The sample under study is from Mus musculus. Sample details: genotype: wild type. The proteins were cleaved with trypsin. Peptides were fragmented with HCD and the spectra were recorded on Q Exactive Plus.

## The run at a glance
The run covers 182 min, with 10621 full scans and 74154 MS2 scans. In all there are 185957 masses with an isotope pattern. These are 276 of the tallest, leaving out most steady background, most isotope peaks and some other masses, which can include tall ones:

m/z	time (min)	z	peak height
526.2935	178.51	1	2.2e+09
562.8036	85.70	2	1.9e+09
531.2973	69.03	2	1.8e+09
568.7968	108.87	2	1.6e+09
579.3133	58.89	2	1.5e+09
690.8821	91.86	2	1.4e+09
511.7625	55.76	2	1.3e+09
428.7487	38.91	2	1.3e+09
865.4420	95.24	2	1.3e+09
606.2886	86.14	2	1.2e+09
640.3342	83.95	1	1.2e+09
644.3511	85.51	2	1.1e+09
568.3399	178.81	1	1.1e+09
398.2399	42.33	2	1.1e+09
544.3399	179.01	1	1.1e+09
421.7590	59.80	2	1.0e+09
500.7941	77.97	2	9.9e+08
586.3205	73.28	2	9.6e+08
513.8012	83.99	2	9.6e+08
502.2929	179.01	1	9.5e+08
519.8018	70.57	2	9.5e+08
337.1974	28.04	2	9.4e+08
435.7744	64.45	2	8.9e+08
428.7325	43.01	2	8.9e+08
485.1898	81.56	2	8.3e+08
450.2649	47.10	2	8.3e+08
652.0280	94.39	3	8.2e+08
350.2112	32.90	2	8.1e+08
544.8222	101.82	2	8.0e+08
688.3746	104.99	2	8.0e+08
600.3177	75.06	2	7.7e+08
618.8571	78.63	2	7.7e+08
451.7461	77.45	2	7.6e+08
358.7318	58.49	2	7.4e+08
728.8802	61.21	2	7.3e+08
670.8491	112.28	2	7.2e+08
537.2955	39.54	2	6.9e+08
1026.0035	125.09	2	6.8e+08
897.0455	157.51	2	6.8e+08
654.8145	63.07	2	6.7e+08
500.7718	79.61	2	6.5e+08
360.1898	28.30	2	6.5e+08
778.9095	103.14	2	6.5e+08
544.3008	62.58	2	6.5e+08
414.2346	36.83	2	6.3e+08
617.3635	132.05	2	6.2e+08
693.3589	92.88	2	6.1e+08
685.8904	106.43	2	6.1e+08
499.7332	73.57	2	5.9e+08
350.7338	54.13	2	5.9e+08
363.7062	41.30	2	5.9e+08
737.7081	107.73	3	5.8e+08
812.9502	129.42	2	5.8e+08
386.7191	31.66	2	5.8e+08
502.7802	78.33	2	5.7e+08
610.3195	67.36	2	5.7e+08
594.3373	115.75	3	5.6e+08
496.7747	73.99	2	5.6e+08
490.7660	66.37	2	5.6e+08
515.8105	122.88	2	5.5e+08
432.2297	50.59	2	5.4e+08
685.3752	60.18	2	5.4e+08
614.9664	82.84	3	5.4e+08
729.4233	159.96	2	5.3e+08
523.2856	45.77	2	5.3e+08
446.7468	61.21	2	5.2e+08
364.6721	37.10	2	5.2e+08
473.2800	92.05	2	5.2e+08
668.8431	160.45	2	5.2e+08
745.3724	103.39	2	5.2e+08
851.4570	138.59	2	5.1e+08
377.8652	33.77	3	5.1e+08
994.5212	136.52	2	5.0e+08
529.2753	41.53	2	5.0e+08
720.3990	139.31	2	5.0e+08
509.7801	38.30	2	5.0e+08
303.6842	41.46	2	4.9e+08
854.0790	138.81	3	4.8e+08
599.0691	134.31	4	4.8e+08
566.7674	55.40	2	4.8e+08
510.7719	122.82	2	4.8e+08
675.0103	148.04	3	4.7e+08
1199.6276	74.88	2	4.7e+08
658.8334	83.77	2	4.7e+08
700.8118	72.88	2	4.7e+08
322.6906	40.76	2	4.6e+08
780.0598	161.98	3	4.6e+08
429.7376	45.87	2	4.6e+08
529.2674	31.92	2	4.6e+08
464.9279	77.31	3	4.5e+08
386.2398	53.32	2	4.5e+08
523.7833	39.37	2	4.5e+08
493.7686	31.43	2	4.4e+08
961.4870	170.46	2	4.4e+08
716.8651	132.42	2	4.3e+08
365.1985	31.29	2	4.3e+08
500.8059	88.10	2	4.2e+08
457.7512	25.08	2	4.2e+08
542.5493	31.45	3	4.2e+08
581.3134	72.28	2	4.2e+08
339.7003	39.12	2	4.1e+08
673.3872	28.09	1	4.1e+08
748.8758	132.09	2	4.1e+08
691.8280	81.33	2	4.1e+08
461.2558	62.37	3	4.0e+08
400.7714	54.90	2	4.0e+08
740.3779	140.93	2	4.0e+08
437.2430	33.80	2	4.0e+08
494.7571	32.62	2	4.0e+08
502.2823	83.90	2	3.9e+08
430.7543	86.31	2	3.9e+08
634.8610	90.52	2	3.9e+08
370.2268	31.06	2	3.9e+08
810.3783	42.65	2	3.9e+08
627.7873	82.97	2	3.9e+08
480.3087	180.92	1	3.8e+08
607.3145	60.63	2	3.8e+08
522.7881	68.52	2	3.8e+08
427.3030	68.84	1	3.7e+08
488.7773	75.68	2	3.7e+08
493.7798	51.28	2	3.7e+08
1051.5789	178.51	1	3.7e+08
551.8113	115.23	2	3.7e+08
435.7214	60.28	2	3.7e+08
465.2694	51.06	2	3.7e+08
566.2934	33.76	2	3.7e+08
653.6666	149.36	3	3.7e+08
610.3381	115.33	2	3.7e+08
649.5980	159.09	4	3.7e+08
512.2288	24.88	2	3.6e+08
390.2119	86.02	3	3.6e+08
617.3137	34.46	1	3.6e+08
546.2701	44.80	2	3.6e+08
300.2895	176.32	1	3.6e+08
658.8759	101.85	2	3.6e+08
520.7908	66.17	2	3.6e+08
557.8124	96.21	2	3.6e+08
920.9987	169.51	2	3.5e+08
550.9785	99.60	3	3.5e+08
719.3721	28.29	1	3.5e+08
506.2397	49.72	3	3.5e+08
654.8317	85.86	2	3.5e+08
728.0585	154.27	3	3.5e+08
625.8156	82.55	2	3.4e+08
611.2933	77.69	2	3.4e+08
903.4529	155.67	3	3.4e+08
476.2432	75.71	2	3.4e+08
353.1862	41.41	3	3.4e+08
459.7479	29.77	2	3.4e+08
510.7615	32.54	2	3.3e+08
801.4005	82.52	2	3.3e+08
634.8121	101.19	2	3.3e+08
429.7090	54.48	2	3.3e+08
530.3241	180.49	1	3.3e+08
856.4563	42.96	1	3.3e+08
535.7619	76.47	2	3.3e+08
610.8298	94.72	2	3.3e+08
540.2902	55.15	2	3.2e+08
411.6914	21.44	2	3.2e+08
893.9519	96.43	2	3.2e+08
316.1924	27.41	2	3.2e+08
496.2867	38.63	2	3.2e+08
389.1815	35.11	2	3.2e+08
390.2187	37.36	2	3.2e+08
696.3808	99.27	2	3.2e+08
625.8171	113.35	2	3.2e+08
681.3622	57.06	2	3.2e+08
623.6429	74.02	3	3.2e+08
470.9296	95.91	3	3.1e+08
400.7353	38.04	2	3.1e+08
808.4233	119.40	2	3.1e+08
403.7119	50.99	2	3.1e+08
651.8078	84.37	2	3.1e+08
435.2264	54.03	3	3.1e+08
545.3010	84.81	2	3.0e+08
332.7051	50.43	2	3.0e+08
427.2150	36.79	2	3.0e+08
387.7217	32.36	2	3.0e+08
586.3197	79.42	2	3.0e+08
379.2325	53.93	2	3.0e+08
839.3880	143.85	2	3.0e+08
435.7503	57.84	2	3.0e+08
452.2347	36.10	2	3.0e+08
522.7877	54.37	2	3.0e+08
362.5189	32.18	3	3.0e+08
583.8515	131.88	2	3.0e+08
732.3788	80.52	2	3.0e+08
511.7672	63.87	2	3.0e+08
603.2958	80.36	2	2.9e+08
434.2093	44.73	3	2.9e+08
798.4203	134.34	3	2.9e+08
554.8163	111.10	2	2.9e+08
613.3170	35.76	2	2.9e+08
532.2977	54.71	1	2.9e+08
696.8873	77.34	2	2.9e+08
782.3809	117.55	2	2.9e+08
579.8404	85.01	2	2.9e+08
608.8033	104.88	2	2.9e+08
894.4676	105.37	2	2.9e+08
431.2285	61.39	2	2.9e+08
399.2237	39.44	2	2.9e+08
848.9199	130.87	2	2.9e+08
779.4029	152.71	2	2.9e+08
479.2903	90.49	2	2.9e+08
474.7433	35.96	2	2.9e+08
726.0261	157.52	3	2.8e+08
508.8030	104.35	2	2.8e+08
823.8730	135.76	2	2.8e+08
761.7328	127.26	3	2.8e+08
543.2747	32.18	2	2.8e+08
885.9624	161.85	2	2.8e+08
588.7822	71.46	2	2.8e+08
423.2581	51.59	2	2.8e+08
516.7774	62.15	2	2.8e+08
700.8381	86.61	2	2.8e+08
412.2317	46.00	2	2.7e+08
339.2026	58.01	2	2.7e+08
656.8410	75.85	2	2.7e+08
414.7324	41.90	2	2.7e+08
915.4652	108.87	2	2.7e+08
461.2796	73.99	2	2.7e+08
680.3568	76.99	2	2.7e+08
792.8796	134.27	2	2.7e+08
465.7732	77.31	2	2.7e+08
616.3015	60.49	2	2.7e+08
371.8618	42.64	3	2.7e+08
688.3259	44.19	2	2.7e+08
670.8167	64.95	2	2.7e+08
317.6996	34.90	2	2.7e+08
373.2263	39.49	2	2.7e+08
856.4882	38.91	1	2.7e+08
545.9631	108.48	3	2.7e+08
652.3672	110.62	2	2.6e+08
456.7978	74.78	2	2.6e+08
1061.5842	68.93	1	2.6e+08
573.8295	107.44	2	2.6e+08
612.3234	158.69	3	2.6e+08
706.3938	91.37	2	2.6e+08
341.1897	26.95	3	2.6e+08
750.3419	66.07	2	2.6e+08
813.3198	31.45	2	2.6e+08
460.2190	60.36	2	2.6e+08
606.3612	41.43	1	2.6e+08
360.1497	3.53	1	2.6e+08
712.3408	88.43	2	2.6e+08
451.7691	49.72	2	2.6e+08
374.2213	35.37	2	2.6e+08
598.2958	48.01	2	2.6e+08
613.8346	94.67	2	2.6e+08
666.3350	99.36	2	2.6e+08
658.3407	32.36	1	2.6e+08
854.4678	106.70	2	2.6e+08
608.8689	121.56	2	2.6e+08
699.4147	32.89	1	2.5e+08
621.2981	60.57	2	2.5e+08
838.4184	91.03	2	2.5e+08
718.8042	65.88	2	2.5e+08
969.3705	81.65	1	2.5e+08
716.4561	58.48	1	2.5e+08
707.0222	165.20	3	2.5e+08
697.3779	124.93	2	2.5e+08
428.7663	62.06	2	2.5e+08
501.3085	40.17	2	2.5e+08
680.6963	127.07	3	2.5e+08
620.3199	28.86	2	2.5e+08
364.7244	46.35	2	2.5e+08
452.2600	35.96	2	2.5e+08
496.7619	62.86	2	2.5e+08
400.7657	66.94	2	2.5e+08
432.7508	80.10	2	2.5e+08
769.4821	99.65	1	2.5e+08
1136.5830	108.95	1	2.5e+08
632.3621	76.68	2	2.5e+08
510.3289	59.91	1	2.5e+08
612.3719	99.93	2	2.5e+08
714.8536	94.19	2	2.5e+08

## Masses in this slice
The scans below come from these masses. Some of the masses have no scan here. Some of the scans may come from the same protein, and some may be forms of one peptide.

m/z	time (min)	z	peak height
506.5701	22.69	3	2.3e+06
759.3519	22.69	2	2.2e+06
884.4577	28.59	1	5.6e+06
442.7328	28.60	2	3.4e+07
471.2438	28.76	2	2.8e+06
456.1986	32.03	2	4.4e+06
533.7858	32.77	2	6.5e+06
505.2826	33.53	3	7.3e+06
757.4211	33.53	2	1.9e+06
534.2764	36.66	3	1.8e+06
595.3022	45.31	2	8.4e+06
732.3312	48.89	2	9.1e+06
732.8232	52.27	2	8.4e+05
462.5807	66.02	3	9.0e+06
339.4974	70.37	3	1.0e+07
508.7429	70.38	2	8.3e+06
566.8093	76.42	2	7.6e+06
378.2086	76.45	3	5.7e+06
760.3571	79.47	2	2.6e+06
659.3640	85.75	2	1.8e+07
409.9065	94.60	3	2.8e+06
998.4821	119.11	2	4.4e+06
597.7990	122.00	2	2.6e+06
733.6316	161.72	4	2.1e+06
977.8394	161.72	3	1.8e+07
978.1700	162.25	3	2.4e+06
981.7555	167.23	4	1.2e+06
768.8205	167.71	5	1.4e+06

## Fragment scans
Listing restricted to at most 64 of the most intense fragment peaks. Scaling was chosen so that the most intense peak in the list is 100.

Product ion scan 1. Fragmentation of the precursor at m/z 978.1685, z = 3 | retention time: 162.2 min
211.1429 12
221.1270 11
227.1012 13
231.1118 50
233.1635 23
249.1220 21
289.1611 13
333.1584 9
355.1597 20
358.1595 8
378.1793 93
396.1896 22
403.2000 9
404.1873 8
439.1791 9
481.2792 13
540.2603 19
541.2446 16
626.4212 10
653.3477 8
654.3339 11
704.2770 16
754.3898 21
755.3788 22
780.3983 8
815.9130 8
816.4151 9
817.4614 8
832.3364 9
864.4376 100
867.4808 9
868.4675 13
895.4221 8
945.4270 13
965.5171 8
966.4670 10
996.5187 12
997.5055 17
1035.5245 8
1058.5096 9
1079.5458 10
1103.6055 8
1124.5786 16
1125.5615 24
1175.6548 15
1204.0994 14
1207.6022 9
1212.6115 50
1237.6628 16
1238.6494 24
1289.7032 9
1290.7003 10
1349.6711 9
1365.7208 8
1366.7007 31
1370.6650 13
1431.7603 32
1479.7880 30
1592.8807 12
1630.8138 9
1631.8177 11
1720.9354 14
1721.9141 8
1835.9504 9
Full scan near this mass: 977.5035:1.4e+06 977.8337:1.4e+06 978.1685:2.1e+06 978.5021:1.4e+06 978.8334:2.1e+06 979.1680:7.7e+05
Rank 1: FTFIPEQSFDQLLQLQEITLHN[+0.9840]NR (confidence 80%); FTFIPEQSFDQLLQLQ[+0.9840]EITLHNNR (confidence 10%)
Protein: Oligodendrocyte-myelin glycoprotein (Omg, Q63912)
Annotated peaks (first sequence): y2 289.16, y3 404.19, y4 541.24, y5 654.33, y6 755.38, y7 868.47, y8 997.51, y9 1125.56, y10 1238.65, y11 1366.70, y12 1479.79, y13 1592.88, y14 1720.94, y15 1835.95, y17(2+) 1035.52, y20(2+) 1212.61, b2 249.12, b3 396.19, y11-NH3 1349.67, y20-NH3(2+) 1204.10, b2-H2O 231.11, b3-H2O 378.18, b23-H2O(2+) 1370.67, a2 221.13, int IP 211.14, int PE 227.10, int PEQ 355.16

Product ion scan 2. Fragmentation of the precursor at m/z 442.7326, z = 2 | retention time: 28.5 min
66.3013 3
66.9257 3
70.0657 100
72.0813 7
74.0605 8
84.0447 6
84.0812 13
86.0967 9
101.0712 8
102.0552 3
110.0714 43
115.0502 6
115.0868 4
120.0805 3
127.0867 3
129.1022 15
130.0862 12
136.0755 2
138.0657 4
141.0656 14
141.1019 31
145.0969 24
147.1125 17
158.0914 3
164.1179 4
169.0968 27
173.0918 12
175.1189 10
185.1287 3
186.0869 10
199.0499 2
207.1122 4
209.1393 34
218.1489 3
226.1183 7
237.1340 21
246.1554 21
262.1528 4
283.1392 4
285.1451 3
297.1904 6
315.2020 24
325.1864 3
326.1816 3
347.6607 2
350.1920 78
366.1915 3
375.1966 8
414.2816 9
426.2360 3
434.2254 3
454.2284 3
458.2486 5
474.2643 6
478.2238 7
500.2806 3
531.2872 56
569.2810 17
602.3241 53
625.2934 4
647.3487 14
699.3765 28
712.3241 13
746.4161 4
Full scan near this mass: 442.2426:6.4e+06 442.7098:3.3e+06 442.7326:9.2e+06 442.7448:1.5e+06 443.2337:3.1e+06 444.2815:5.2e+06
Rank 1: GGAPAGVEAR (confidence 99%)
Protein: Mitochondrial carrier homolog 1 (Mtch1, Q791T5)
Annotated peaks: y1 175.12, y2 246.16, y3 375.20, y4 474.26, y5 531.29, y6 602.32, y7 699.38, y7(2+) 350.19, b2 115.05, b3 186.09, b4 283.14, a3 158.09, int AP-CO 141.10, int AP 169.10, int GAP 226.12, int PAGV 325.19, int PAGVE 454.23, imm. P 70.07, imm. V 72.08, imm. E-H2O 84.04, imm. E 102.06
Apparently also in the isolation window: HVFGQPAK, charge 2, m/z 442.24; its peaks: y1 147.11, y2 218.15, b2 237.13, y3 315.20, y5 500.28, b5 569.28, y6 647.35, y7 746.42

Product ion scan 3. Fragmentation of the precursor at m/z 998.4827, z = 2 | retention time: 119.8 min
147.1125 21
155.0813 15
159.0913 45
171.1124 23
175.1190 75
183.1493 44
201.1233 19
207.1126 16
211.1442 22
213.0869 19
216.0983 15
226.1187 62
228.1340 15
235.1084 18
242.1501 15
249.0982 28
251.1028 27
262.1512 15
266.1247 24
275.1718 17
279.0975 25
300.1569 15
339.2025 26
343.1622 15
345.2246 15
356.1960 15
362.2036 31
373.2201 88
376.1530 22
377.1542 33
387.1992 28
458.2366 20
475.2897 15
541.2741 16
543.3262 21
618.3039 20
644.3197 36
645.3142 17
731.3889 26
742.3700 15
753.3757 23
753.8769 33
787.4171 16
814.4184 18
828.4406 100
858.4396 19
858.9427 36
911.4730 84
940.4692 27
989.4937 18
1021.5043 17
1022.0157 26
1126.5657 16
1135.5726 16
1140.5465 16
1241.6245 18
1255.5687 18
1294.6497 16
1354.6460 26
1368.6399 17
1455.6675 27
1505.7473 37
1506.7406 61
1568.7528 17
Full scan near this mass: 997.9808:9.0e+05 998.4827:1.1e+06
Rank 1: MAPQLSLDNC[+57.0215]YEVLSAGK (confidence 90%)
Protein: Kelch repeat and BTB domain-containing protein 11 (Kbtbd11, Q8BNW9)
Annotated peaks: y1 147.11, y3 275.17, y4 362.20, y5 475.29, y10 1140.55, y11 1255.57, y12 1368.64, y13 1455.67, y14 1568.75, b5 541.27, parent-H2O(2+) 989.49

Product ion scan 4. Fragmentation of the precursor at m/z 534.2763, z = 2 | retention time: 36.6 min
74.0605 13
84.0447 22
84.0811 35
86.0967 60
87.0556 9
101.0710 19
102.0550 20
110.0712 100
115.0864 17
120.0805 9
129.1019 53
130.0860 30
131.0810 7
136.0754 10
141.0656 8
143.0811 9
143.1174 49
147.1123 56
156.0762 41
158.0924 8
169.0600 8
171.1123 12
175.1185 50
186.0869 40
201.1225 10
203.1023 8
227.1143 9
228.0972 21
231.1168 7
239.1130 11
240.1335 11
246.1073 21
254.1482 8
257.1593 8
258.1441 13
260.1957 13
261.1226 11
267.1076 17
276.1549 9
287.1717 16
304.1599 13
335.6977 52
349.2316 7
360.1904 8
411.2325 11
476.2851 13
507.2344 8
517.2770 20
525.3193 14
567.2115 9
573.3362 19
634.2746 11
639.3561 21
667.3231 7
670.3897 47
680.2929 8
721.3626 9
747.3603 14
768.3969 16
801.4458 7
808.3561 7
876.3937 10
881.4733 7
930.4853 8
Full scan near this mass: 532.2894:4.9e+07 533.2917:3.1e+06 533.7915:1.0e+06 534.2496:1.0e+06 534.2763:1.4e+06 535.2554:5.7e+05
Rank 1: HEANN[+0.9840]LQLK (confidence 50%); HEAN[+0.9840]NLQLK (confidence 45%)
Protein: Stress-induced-phosphoprotein 1 (Stip1, Q60864)
Annotated peaks (first sequence): y1 147.11, y2 260.20, y7 801.45, y8 930.49, b2 267.11, b5 567.21, b6 680.29, b7 808.36, y1-H2O 129.10, y1-NH3 130.09, a2 239.11, imm. E-H2O 84.04, imm. K-NH3 84.08, imm. L/I 86.10, imm. N 87.06, imm. Q 101.07, imm. E 102.06, imm. H 110.07

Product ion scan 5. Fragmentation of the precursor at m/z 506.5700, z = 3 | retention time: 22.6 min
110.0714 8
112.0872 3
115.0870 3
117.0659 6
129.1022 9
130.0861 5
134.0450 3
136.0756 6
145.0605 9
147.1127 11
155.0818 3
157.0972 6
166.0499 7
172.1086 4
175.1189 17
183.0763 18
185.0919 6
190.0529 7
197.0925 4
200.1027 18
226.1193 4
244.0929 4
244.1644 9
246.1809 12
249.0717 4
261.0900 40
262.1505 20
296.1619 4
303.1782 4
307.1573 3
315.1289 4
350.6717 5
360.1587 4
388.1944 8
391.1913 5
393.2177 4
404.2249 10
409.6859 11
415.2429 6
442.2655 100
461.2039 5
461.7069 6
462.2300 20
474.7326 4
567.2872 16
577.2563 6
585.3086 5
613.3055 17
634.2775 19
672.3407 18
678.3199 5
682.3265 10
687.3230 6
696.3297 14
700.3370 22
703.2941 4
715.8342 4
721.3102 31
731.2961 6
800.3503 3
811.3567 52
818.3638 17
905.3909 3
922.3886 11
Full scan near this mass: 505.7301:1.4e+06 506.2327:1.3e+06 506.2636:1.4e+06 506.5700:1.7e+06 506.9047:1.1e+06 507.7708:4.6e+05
Rank 1: SGSRPQSPSGDAESR (confidence 99%)
Protein: Kelch repeat and BTB domain-containing protein 11 (Kbtbd11, Q8BNW9)
Annotated peaks: y1 175.12, y2 262.15, y3 391.19, y4 462.23, y5 577.26, y6 634.28, y7 721.31, y8 818.36, y8(2+) 409.69, y9 905.39, y13(2+) 687.32, y14(2+) 715.83, b2 145.06, b4 388.19, b6 613.31, b6(2+) 307.16, b7 700.34, b7(2+) 350.67, y7-H2O 703.29, y8-H2O 800.35, y13-H2O(2+) 678.32, b7-H2O 682.33, a2 117.07, a6 585.31, a7 672.34, int GDA 244.09, imm. R-NH3 112.09

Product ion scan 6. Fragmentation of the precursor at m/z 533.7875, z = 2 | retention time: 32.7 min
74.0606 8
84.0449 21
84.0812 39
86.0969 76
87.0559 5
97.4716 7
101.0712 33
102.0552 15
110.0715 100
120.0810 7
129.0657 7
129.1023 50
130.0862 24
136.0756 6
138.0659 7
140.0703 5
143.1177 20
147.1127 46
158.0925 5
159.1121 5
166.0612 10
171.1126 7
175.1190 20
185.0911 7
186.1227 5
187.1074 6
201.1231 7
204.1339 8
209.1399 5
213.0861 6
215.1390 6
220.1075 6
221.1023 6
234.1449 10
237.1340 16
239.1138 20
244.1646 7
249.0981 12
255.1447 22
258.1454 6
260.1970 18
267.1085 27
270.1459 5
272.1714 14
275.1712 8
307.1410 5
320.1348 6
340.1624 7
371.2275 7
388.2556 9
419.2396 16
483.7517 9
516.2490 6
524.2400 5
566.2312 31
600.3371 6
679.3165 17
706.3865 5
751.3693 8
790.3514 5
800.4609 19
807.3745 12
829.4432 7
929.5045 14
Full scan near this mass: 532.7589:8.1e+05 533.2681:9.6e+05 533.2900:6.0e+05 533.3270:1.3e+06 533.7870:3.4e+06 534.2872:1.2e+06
Rank 1: HEANNLQLK (confidence 99%)
Protein: Stress-induced-phosphoprotein 1 (Stip1, Q60864)
Annotated peaks: y1 147.11, y2 260.20, y3 388.26, y7 800.46, y8 929.50, b2 267.11, b5 566.23, b6 679.32, b6(2+) 340.16, b7 807.37, y1-H2O 129.10, y1-NH3 130.09, y3-NH3 371.23, b2-H2O 249.10, b3-H2O 320.13, b7-NH3 790.35, a2 239.11, imm. E-H2O 84.04, imm. K-NH3 84.08, imm. L/I 86.10, imm. N 87.06, imm. Q 101.07, imm. E 102.06, imm. H 110.07

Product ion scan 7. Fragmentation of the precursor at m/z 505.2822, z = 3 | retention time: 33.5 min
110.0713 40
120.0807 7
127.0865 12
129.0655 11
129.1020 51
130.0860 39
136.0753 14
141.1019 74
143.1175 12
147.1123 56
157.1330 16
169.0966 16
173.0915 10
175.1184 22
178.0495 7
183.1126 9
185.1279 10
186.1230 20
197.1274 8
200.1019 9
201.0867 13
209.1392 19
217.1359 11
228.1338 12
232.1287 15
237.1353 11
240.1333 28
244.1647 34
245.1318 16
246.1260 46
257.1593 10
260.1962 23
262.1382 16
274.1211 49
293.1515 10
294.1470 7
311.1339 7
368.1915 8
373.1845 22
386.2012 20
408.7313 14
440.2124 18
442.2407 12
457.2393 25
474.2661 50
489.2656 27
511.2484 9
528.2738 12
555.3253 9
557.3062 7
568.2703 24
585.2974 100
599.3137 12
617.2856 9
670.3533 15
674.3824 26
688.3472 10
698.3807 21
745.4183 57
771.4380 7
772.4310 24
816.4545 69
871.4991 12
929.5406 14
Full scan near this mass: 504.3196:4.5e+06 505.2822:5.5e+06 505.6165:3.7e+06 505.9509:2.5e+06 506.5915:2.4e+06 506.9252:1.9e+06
Rank 1: KMWTRLIVHSDK (confidence 90%)
Protein: Olfactory receptor (Or4c15b, Q7TQZ9)
Annotated peaks: y1 147.11, y2 262.14, y5 585.30, y5(2+) 293.15, y6 698.38, b6 816.45, b6(2+) 408.73, b7 929.54, y1-H2O 129.10, y1-NH3 130.09, y5-NH3 568.27, imm. H 110.07

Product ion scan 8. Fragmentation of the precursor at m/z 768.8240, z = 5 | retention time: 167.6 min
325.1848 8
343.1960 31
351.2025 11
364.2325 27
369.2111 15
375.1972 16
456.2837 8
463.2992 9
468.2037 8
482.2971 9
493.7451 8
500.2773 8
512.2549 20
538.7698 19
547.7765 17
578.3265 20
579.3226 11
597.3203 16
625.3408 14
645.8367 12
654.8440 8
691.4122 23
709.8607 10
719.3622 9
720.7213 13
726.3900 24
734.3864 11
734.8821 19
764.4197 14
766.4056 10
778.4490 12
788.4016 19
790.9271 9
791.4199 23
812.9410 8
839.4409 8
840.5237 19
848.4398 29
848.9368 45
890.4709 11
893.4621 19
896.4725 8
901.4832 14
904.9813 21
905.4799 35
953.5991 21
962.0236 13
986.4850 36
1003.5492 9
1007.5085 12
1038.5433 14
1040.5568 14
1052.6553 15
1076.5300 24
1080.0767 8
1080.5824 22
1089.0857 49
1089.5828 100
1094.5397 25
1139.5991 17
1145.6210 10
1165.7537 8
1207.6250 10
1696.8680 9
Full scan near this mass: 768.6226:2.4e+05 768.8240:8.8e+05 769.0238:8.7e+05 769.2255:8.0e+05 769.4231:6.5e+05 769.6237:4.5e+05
Rank 1: LHIVDLSNNSLTQILPGTLIN[+0.9840]LTNLTHLYLHNNK selected as M+2 (confidence 40%); LHIVDLSN[+0.9840]NSLTQILPGTLINLTNLTHLYLHNNK selected as M+2 (confidence 35%); LHIVDLSNNSLTQILPGTLINLTN[+0.9840]LTHLYLHNNK selected as M+2 (confidence 5%); LHIVDLSNN[+0.9840]SLTQILPGTLINLTNLTHLYLHNNK selected as M+2 (confidence 5%)
Protein: Oligodendrocyte-myelin glycoprotein (Omg, Q63912)
Annotated peaks (first sequence): y3 375.20, y4 512.25, y5 625.34, y6 788.40, y7 901.48, y8 1038.54, y9 1139.60, y12(2+) 734.39, y13(2+) 790.93, y14(2+) 848.44, y15(2+) 904.98, y18(2+) 1040.56, y19(2+) 1089.09, y19(3+) 726.39, y20(2+) 1145.62, b3 364.23, b4 463.30, b5 578.33, b6 691.41, b7 778.45, y14-H2O(2+) 839.44, y15-NH3(2+) 896.47, y19-H2O(2+) 1080.08, b10-NH3 1076.53, b10-NH3(2+) 538.77, b12-NH3(2+) 645.84, b13-NH3(2+) 709.86, b14-NH3(2+) 766.41, int LTQ-H2O 325.18, int LTQ 343.20, int LPGT 369.21, int PGTLI 482.30, int PGTLIN[+0.9840] 597.32, y12(2+) M+1 734.88, y14(2+) M+1 848.94, y15(2+) M+1 905.48, y19-H2O(2+) M+1 1080.58, y19(2+) M+1 1089.58

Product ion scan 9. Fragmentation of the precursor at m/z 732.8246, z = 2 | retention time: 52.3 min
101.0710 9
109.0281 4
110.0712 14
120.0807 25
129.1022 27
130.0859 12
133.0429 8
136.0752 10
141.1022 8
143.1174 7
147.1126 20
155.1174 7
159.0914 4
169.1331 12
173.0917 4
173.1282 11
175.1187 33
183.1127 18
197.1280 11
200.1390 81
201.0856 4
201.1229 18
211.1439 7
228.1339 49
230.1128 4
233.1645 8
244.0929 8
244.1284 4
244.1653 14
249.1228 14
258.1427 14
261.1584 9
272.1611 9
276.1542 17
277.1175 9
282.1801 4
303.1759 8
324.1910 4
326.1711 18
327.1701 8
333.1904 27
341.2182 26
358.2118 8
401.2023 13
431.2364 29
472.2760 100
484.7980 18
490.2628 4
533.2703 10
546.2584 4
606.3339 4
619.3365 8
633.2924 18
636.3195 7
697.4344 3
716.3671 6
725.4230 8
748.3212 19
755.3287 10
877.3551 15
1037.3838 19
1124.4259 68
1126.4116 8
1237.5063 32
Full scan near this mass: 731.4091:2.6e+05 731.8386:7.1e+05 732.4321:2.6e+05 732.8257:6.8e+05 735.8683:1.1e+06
Rank 1: NLLSC[+57.0215]EN[+0.9840]SDQGAR (confidence 99%)
Protein: Glutamate decarboxylase 1 (Gad1, P48318)
Annotated peaks: y1 175.12, y3 303.18, y4 431.24, y5 546.26, y6 633.29, y7 748.32, y8 877.36, y9 1037.38, y10 1124.43, y11 1237.51, b2 228.13, b3 341.22, b3-NH3 324.19, a2 200.14, imm. Q 101.07, imm. C(cam) 133.04

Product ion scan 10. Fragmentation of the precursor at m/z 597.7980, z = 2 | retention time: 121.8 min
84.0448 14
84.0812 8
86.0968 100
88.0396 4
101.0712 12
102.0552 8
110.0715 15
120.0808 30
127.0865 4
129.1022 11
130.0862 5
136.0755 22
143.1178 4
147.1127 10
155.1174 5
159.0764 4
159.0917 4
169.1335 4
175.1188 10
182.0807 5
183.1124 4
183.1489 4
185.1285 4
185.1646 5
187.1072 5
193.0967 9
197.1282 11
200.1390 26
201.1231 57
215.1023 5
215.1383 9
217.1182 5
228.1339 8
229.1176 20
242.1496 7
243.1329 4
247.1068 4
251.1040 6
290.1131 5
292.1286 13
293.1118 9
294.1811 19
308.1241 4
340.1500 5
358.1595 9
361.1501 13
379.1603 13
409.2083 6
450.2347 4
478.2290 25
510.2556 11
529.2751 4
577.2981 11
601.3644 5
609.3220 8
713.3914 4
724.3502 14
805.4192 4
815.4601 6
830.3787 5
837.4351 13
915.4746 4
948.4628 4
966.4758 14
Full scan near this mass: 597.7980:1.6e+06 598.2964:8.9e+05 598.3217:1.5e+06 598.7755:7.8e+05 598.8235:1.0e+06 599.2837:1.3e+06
Rank 1: no confident match

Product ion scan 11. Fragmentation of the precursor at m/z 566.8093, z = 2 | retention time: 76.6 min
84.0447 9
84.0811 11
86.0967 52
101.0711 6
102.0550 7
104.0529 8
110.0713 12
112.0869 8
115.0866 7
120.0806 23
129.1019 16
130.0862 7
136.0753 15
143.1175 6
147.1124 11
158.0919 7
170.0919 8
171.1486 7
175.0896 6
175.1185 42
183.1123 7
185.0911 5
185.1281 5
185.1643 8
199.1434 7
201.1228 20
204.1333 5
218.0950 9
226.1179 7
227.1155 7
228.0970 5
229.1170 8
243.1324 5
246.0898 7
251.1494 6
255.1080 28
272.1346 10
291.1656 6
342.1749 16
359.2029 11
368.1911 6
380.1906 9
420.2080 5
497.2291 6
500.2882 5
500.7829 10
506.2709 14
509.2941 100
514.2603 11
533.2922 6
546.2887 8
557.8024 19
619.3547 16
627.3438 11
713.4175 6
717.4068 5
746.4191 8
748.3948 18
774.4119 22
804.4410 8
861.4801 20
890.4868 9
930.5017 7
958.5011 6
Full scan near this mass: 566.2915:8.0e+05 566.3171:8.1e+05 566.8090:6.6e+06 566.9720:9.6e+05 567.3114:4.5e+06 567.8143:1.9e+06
Rank 1: DRIEIFPSR (confidence 99%)
Protein: V-type proton ATPase subunit D (Atp6v1d, P57746)
Annotated peaks: y1 175.12, y3 359.20, y4 506.27, y5 619.35, y6 748.39, y7 861.48, y8(2+) 509.29, b2 272.13, b4 514.26, b5 627.34, b6 774.41, b8 958.50, y1-NH3 158.09, y3-NH3 342.17, y8-H2O(2+) 500.29, y8-NH3(2+) 500.78, b2-NH3 255.11, b3-NH3 368.19, b4-NH3 497.23, a6 746.42, a8 930.50, parent-H2O(2+) 557.80, int PS 185.09, int IE 243.13, imm. E-H2O 84.04, imm. L/I 86.10, imm. E 102.06, imm. R-NH3 112.09, imm. F 120.08

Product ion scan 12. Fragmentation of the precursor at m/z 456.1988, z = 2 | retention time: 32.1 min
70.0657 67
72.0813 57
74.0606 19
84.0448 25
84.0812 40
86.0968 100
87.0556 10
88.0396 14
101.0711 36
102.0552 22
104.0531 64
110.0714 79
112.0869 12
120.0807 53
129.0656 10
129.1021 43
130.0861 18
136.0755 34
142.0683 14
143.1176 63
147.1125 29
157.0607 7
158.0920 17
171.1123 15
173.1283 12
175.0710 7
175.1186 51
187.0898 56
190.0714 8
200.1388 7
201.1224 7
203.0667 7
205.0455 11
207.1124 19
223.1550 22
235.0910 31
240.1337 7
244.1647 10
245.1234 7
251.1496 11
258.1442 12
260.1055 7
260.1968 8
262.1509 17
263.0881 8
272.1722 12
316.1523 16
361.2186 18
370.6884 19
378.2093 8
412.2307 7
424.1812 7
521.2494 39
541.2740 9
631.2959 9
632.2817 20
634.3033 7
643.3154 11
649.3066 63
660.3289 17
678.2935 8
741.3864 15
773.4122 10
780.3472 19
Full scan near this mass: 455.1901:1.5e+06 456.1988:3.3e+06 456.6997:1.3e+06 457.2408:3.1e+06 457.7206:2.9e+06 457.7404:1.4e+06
Rank 1: MMQC[+57.0215]VSR (confidence 99%)
Protein: Mitochondrial carrier homolog 1 (Mtch1, Q791T5)
Annotated peaks: y1 175.12, y2 262.15, y3 361.22, y4 521.25, y5 649.31, y6 780.35, b2 263.09, y1-NH3 158.09, y2-NH3 245.12, y5-H2O 631.30, y5-NH3 632.28, y5-H2O(2+) 316.15, a2 235.09, imm. V 72.08, imm. Q-NH3 84.04, imm. Q 101.07, imm. M 104.05, imm. R-NH3 112.09

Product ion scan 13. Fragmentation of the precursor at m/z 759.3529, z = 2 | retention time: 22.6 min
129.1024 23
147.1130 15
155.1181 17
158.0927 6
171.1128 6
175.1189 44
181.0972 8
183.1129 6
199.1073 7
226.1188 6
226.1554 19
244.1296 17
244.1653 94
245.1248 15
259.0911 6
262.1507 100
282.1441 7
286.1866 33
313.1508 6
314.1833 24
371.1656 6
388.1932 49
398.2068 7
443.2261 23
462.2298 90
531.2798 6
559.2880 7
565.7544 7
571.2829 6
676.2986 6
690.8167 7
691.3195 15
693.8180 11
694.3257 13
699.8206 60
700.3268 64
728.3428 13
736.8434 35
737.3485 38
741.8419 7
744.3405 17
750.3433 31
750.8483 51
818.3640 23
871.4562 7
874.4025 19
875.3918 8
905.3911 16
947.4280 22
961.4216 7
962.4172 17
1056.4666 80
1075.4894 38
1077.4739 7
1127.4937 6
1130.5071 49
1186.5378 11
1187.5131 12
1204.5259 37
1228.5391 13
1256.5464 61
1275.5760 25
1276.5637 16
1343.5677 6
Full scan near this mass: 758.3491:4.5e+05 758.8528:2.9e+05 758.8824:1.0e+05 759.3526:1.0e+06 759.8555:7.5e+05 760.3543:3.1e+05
The same neutral mass as scan 5, at another charge and at about the same time. Recurring here: that scan's b4, b7, y1, y2, y4, y8 and y9.
Rank 1: SGSRPQSPSGDAESR (confidence 99%)
Protein: Kelch repeat and BTB domain-containing protein 11 (Kbtbd11, Q8BNW9)
Annotated peaks: y1 175.12, y2 262.15, y4 462.23, y8 818.36, y9 905.39, y11 1130.51, y11(2+) 565.75, b4 388.19, b7 700.33, b11 1056.47, b12 1127.49, b13 1256.55, b14 1343.57, y1-NH3 158.09, y2-NH3 245.12, b4-NH3 371.17, parent-H2O(2+) 750.34, int PQ 226.12, int PQS 313.15, parent-H2O(2+) M+1 750.85

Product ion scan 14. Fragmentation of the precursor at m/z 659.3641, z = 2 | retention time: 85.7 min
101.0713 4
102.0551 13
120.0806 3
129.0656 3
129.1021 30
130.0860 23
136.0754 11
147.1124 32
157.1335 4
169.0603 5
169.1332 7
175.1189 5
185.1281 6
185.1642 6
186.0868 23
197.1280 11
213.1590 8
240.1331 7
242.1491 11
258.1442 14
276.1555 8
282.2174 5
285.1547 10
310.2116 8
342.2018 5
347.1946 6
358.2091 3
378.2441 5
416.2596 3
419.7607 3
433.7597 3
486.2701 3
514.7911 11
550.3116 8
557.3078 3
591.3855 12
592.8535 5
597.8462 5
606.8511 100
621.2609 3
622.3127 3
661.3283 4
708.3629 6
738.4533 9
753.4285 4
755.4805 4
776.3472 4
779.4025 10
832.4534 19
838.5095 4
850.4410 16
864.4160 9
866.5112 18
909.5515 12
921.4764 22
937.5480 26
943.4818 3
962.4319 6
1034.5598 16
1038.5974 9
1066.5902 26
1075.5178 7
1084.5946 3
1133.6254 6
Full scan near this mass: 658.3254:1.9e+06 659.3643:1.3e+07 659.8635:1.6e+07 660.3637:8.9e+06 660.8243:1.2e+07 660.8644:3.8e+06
Rank 1: [+57.0215]-IALMPLFQAEK (confidence 65%); IALM[+57.0215]PLFQAEK (confidence 5%); another sequence or form (confidence 30%)
Protein: NADH dehydrogenase [ubiquinone] 1 alpha subcomplex subunit 13 (Ndufa13, Q9ERS2), if the peptide is right
Annotated peaks (first sequence): y1 147.11, y2 276.16, y3 347.19, y5 622.31, y7 832.45, b2 242.15, b4 486.27, y1-H2O 129.10, y1-NH3 130.09, y2-H2O 258.14, imm. Q 101.07, imm. E 102.06, imm. F 120.08

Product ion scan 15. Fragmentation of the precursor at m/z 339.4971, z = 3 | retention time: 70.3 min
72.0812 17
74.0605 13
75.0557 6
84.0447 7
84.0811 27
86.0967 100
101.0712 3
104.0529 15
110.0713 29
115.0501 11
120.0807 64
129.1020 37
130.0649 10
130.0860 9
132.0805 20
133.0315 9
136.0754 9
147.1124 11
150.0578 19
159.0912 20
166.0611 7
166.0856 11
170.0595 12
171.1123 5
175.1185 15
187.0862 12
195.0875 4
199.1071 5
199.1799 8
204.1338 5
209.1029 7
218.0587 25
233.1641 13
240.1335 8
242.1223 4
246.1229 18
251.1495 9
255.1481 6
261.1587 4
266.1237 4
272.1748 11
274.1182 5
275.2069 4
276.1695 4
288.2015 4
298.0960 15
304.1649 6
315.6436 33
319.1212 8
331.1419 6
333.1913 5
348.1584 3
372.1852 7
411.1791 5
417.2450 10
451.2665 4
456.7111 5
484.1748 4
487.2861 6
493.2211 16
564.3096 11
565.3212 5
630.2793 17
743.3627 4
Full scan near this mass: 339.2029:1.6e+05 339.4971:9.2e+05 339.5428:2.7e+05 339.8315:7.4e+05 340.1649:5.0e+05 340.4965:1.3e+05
Rank 1: SWIHC[+57.0215]WK (confidence 99%)
Protein: Mitochondrial carrier homolog 1 (Mtch1, Q791T5)
Annotated peaks: y1 147.11, y1(2+) 74.06, y2 333.19, y3 493.22, y4 630.28, y4(2+) 315.64, y5 743.36, y5(2+) 372.19, b2 274.12, y1-H2O 129.10, y1-NH3 130.09, y6-NH3(2+) 456.71, a2 246.12, int IHC[+57.0215] 411.18, int HC[+57.0215]W 484.17, imm. K-NH3 84.08, imm. L/I 86.10, imm. H 110.07, imm. W 159.09

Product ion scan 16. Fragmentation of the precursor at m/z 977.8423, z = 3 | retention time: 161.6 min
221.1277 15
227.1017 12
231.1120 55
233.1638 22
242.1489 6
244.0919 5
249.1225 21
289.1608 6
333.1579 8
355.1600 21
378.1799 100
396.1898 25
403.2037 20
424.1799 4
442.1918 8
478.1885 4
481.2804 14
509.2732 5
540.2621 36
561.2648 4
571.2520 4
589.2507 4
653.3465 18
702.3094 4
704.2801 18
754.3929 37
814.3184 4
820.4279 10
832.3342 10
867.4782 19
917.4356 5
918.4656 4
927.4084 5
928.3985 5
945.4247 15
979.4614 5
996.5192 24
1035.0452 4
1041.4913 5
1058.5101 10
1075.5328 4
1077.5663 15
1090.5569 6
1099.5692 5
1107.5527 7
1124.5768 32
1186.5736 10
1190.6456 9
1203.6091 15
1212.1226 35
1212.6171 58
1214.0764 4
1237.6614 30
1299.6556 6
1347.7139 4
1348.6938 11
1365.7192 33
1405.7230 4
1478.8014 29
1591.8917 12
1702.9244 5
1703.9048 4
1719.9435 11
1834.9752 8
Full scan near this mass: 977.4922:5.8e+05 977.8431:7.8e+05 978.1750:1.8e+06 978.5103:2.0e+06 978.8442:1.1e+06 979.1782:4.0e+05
Rank 1: FTFIPEQSFDQLLQLQEITLHNNR (confidence 99%)
Protein: Oligodendrocyte-myelin glycoprotein (Omg, Q63912)
Annotated peaks: y2 289.16, y3 403.20, y4 540.26, y5 653.35, y6 754.39, y7 867.48, y8 996.52, y9 1124.58, y10 1237.66, y11 1365.72, y12 1478.80, y13 1591.89, y14 1719.94, y15 1834.98, y17(2+) 1035.05, y20(2+) 1212.12, b2 249.12, b3 396.19, b4 509.27, y9-NH3 1107.55, y11-H2O 1347.71, y11-NH3 1348.69, y14-NH3 1702.92, y18-NH3(2+) 1090.56, y20-NH3(2+) 1203.61, b2-H2O 231.11, b3-H2O 378.18, a2 221.13, a4 481.28, int PE 227.10, int QL 242.15, int DQ 244.09, int PEQ 355.16, int PEQS 442.19, int QSFD 478.19, y20(2+) M+1 1212.62

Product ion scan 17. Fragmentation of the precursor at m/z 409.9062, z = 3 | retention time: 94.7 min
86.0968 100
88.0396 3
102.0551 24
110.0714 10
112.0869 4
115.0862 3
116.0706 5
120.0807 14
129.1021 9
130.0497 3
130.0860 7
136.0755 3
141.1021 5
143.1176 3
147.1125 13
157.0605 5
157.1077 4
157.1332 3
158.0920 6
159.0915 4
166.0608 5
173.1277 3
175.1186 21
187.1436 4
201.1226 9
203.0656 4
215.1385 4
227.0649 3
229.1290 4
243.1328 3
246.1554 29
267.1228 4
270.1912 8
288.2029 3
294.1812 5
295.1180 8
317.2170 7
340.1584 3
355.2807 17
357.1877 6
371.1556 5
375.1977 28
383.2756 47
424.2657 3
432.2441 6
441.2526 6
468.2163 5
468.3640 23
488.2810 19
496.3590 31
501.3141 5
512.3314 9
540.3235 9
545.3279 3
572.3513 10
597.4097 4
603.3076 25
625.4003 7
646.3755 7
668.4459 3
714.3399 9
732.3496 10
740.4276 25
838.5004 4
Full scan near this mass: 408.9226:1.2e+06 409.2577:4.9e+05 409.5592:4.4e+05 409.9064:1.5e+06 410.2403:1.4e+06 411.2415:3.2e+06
Rank 1: RLLIEDLEAR (confidence 99%)
Protein: NADH dehydrogenase [ubiquinone] 1 alpha subcomplex subunit 13 (Ndufa13, Q9ERS2)
Annotated peaks: y1 175.12, y2 246.16, y3 375.20, y4 488.28, y5 603.31, y6 732.35, b2 270.19, b3 383.28, b4 496.36, b5 625.40, b6 740.43, y1-H2O 157.11, y1-NH3 158.09, y2-NH3 229.13, y3-H2O 357.19, y6-H2O 714.34, a3 355.28, a4 468.36, a5 597.41, int IE-CO 215.14, int IE 243.13, imm. L/I 86.10, imm. D 88.04, imm. E 102.06, imm. R-NH3 112.09

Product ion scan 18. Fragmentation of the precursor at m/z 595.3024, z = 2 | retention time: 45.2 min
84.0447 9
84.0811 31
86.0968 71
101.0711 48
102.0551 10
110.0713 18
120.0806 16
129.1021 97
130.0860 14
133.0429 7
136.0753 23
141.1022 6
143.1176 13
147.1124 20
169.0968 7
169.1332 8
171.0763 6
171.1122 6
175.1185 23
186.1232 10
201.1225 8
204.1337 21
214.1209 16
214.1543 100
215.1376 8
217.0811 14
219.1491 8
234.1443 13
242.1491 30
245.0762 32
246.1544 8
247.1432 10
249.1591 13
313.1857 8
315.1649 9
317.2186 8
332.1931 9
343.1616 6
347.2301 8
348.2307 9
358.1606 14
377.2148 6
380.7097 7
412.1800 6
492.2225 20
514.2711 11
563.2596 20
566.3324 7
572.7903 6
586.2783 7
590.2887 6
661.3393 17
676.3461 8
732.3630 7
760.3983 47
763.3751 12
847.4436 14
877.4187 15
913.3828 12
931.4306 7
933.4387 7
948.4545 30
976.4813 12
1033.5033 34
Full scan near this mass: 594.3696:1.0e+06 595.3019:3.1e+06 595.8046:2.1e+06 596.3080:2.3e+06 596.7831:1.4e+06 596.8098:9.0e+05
Rank 1: no confident match

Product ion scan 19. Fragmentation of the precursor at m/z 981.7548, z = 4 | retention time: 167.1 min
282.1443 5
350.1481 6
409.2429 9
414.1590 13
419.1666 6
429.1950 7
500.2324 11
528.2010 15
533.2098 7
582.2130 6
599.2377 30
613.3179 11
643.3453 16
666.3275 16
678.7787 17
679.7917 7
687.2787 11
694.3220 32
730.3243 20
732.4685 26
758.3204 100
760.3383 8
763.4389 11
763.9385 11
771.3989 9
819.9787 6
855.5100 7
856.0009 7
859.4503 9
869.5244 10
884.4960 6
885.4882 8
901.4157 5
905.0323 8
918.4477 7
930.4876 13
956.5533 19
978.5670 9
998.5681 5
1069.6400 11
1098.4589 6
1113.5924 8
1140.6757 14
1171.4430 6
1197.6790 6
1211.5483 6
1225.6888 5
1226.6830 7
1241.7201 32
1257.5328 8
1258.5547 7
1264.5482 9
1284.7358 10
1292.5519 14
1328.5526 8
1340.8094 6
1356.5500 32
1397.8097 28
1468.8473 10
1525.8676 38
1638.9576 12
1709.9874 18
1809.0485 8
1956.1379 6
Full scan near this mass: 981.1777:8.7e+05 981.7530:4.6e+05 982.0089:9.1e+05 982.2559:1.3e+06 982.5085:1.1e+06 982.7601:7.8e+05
Rank 1: RM[+15.9949]DGGPGAPGSGDNAPTTEALFVALGAGVTALSHPLLYVK (confidence 99%)
Protein: Mitochondrial carrier homolog 1 (Mtch1, Q791T5)
Annotated peaks: y3 409.24, y6 732.47, y7 869.52, y8 956.55, y9 1069.64, y10 1140.68, y11 1241.72, y12 1340.81, y13 1397.81, y14 1468.85, y15 1525.87, y15(2+) 763.44, y16 1638.96, y16(2+) 819.98, y17 1709.99, y17(2+) 855.51, y18 1809.05, y18(2+) 905.03, y19 1956.14, y19(2+) 978.57, y25(2+) 1284.74, b3 419.17, b5 533.21, b7 687.28, b8 758.32, b15 1356.55, b15(2+) 678.78, b8-CH4SO 694.32, b15-CH4SO 1292.55, a8 730.32, a15 1328.55, int PGSGD 414.16, int PTTE 429.20, int PTTEA 500.23, int PGSGDN 528.20, int PTTEAL 613.32, y15(2+) M+1 763.94

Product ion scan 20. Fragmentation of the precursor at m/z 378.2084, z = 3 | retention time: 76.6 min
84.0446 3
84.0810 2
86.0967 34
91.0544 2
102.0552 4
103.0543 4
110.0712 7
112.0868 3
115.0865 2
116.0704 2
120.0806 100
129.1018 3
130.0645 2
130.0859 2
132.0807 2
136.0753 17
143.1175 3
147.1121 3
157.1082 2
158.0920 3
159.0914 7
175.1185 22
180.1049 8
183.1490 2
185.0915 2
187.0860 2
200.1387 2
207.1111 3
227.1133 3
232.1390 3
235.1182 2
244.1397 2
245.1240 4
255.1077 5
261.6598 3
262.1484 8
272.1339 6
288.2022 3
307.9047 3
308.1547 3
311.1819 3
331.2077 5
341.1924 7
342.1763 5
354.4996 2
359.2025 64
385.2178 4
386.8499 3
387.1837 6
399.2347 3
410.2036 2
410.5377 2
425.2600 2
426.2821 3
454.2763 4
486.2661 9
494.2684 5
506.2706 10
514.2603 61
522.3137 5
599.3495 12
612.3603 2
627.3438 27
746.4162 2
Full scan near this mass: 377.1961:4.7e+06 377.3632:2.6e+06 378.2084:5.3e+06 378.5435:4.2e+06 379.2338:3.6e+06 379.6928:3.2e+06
Same neutral mass as scan 11, in a different charge state and at about the same time. The peaks in common include scan 11's b2, b4, b5, y1, y3 and y4.
Rank 1: DRIEIFPSR (confidence 99%)
Protein: V-type proton ATPase subunit D (Atp6v1d, P57746)
Annotated peaks: y1 175.12, y2 262.15, y3 359.20, y3(2+) 180.10, y4 506.27, b2 272.13, b3 385.22, b4 514.26, b5 627.34, y1-H2O 157.11, y1-NH3 158.09, y2-NH3 245.12, y3-H2O 341.19, y3-NH3 342.18, b2-NH3 255.11, a2 244.14, a4 486.27, a5 599.35, int PS 185.09, int RIE 399.23, imm. E-H2O 84.04, imm. L/I 86.10, imm. E 102.06, imm. R-NH3 112.09, imm. F 120.08

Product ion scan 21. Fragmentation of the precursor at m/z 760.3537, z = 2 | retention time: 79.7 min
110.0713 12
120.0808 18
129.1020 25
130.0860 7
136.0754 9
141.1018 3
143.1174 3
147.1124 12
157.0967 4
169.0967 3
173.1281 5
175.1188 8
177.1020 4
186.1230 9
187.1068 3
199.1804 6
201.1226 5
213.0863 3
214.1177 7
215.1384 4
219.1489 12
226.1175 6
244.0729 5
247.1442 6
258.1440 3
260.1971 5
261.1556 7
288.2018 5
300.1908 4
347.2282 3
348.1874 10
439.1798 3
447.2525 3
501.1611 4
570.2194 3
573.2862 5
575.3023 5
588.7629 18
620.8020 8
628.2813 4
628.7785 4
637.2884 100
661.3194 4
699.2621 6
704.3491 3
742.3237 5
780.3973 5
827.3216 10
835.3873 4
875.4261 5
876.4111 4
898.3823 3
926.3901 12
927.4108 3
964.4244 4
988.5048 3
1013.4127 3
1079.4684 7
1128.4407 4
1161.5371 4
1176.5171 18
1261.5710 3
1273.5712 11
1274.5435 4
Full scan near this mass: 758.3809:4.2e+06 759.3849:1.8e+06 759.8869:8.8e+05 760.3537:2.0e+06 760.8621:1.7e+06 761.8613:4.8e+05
Rank 1: VFPPDEMEQVSNK (confidence 90%)
Protein: Mitochondrial carrier homolog 1 (Mtch1, Q791T5)
Annotated peaks: y1 147.11, y2 261.16, y3 348.19, y4 447.25, y6 704.35, y7 835.39, y8 964.42, y9 1079.47, y10 1176.52, y10(2+) 588.76, y11 1273.57, y11(2+) 637.29, b2 247.14, y1-H2O 129.10, y1-NH3 130.09, y11-H2O(2+) 628.28, y11-NH3(2+) 628.78, a2 219.15, int VS-H2O 169.10, int VS 187.11, int PD 213.09, int PPDE 439.18, int PPDEM 570.22, int PPDEME 699.26, imm. F 120.08

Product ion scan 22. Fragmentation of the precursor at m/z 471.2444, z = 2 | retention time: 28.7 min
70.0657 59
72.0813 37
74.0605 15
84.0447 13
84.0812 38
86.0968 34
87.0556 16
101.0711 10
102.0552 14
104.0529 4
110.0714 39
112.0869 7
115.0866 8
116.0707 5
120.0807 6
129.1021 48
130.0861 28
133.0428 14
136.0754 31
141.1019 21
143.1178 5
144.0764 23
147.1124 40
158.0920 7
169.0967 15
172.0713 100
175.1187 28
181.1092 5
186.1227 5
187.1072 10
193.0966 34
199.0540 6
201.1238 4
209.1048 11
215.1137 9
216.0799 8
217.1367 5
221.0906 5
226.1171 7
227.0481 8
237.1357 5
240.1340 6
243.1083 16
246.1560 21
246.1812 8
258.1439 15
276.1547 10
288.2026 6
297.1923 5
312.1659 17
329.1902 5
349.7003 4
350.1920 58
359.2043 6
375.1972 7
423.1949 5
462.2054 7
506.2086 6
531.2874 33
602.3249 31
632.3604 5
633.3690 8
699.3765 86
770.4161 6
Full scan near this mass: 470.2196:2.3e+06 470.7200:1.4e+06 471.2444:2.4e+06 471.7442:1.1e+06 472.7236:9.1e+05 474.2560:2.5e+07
Against scan 2, this peptide measures about 57.02 Da heavier. Recurring here: that scan's y1, y2, y3, y5, y6, y7 and y7(2+). Shifted by that mass: that scan's b2 to 172.07, b3 to 243.11.
Rank 1: [+57.0215]-GGAPAGVEAR (confidence 70%); another sequence or form (confidence 30%)
Protein: Mitochondrial carrier homolog 1 (Mtch1, Q791T5), if the peptide is right
Annotated peaks: y1 175.12, y2 246.16, y3 375.20, y5 531.29, y6 602.32, y7 699.38, y7(2+) 350.19, y8 770.42, b2 172.07, b3 243.11, y1-NH3 158.09, a1 87.06, a2 144.08, a3 215.11, int AP-CO 141.10, int AP 169.10, int GAP 226.12, int APA 240.13, imm. P 70.07, imm. V 72.08, imm. E-H2O 84.04, imm. E 102.06, imm. R-NH3 112.09

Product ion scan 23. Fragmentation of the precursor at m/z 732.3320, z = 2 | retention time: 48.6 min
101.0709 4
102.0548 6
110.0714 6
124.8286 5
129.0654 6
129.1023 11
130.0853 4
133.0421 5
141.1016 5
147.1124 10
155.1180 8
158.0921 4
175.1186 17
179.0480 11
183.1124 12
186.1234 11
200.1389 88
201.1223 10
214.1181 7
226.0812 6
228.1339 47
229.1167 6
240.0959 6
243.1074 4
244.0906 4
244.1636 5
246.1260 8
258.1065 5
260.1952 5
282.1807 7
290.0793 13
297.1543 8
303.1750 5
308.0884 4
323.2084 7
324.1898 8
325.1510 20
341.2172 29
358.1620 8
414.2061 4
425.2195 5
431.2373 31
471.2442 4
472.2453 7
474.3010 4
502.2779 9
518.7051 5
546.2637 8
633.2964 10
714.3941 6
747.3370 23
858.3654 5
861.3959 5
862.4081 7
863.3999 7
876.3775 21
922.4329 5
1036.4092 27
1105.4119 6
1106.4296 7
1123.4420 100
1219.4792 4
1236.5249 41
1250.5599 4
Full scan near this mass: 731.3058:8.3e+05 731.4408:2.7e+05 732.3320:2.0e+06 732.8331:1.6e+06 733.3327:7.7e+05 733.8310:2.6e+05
Relative to scan 9, this peptide measures about 0.99 Da lighter. The peaks in common include that scan's b2, b3, y1, y3, y4, y5 and y6. Shifted by that mass: scan 9's y7 to 747.34, y8 to 876.38, y9 to 1036.41, y10 to 1123.44, y11 to 1236.52.
Rank 1: NLLSC[+57.0215]ENSDQGAR (confidence 99%)
Protein: Glutamate decarboxylase 1 (Gad1, P48318)
Annotated peaks: y1 175.12, y3 303.18, y4 431.24, y5 546.26, y6 633.30, y7 747.34, y8 876.38, y9 1036.41, y9(2+) 518.71, y10 1123.44, y11 1236.52, b2 228.13, b3 341.22, y1-NH3 158.09, y4-NH3 414.21, y8-H2O 858.37, b3-H2O 323.21, b3-NH3 324.19, a2 200.14, int GA 129.07, int LS-H2O 183.11, int LS 201.12, int EN-H2O 226.08, int EN 244.09, int C[+57.0215]E 290.08, imm. Q 101.07, imm. E 102.05, imm. C(cam) 133.04

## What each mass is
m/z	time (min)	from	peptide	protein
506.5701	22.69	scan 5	SGSRPQSPSGDAESR	Kbtbd11
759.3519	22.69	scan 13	SGSRPQSPSGDAESR	Kbtbd11
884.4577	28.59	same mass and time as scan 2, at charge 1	GGAPAGVEAR	Mtch1
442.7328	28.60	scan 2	GGAPAGVEAR	Mtch1
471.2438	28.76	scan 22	[+57.0215]-GGAPAGVEAR (uncertain)	Mtch1, if the peptide is right
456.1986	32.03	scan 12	MMQC[+57.0215]VSR	Mtch1
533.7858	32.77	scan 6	HEANNLQLK	Stip1
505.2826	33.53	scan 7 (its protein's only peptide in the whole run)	KMWTRLIVHSDK	Or4c15b (rests on one peptide)
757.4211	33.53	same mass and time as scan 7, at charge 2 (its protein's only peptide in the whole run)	KMWTRLIVHSDK	Or4c15b (rests on one peptide)
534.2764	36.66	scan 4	HEANN[+0.9840]LQLK (site uncertain)	Stip1
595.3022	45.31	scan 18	no label	-
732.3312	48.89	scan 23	NLLSC[+57.0215]ENSDQGAR	Gad1
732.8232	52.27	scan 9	NLLSC[+57.0215]EN[+0.9840]SDQGAR	Gad1
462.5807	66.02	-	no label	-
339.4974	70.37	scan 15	SWIHC[+57.0215]WK	Mtch1
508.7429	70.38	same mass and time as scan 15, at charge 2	SWIHC[+57.0215]WK	Mtch1
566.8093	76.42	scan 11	DRIEIFPSR	Atp6v1d
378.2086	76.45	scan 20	DRIEIFPSR	Atp6v1d
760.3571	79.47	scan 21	VFPPDEMEQVSNK	Mtch1
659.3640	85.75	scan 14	[+57.0215]-IALMPLFQAEK (uncertain)	Ndufa13, if the peptide is right
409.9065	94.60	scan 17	RLLIEDLEAR	Ndufa13
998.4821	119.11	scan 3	MAPQLSLDNC[+57.0215]YEVLSAGK	Kbtbd11
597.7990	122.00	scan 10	no label	-
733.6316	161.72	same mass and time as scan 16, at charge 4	FTFIPEQSFDQLLQLQEITLHNNR	Omg
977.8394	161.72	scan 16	FTFIPEQSFDQLLQLQEITLHNNR	Omg
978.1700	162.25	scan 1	FTFIPEQSFDQLLQLQEITLHN[+0.9840]NR (site uncertain)	Omg
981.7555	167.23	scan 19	RM[+15.9949]DGGPGAPGSGDNAPTTEALFVALGAGVTALSHPLLYVK	Mtch1
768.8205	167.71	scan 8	LHIVDLSNNSLTQILPGTLIN[+0.9840]LTNLTHLYLHNNK selected as M+2 (uncertain)	Omg

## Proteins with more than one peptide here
- Scans 1, 8 and 16: 2 peptides of Oligodendrocyte-myelin glycoprotein (Omg, Q63912). These scans cover residues 169-226 of its 440 residues.
- Scans 2, 12, 15, 19 and 21: 5 peptides of Mitochondrial carrier homolog 1 (Mtch1, Q791T5). These scans cover residues 30-39, 64-103, 172-184, 203-209 and 355-361 of its 389 residues. Scan 22 may belong here too.
- Scans 3, 5 and 13: 2 peptides of Kelch repeat and BTB domain-containing protein 11 (Kbtbd11, Q8BNW9). These scans cover residues 233-250 and 314-328 of its 633 residues.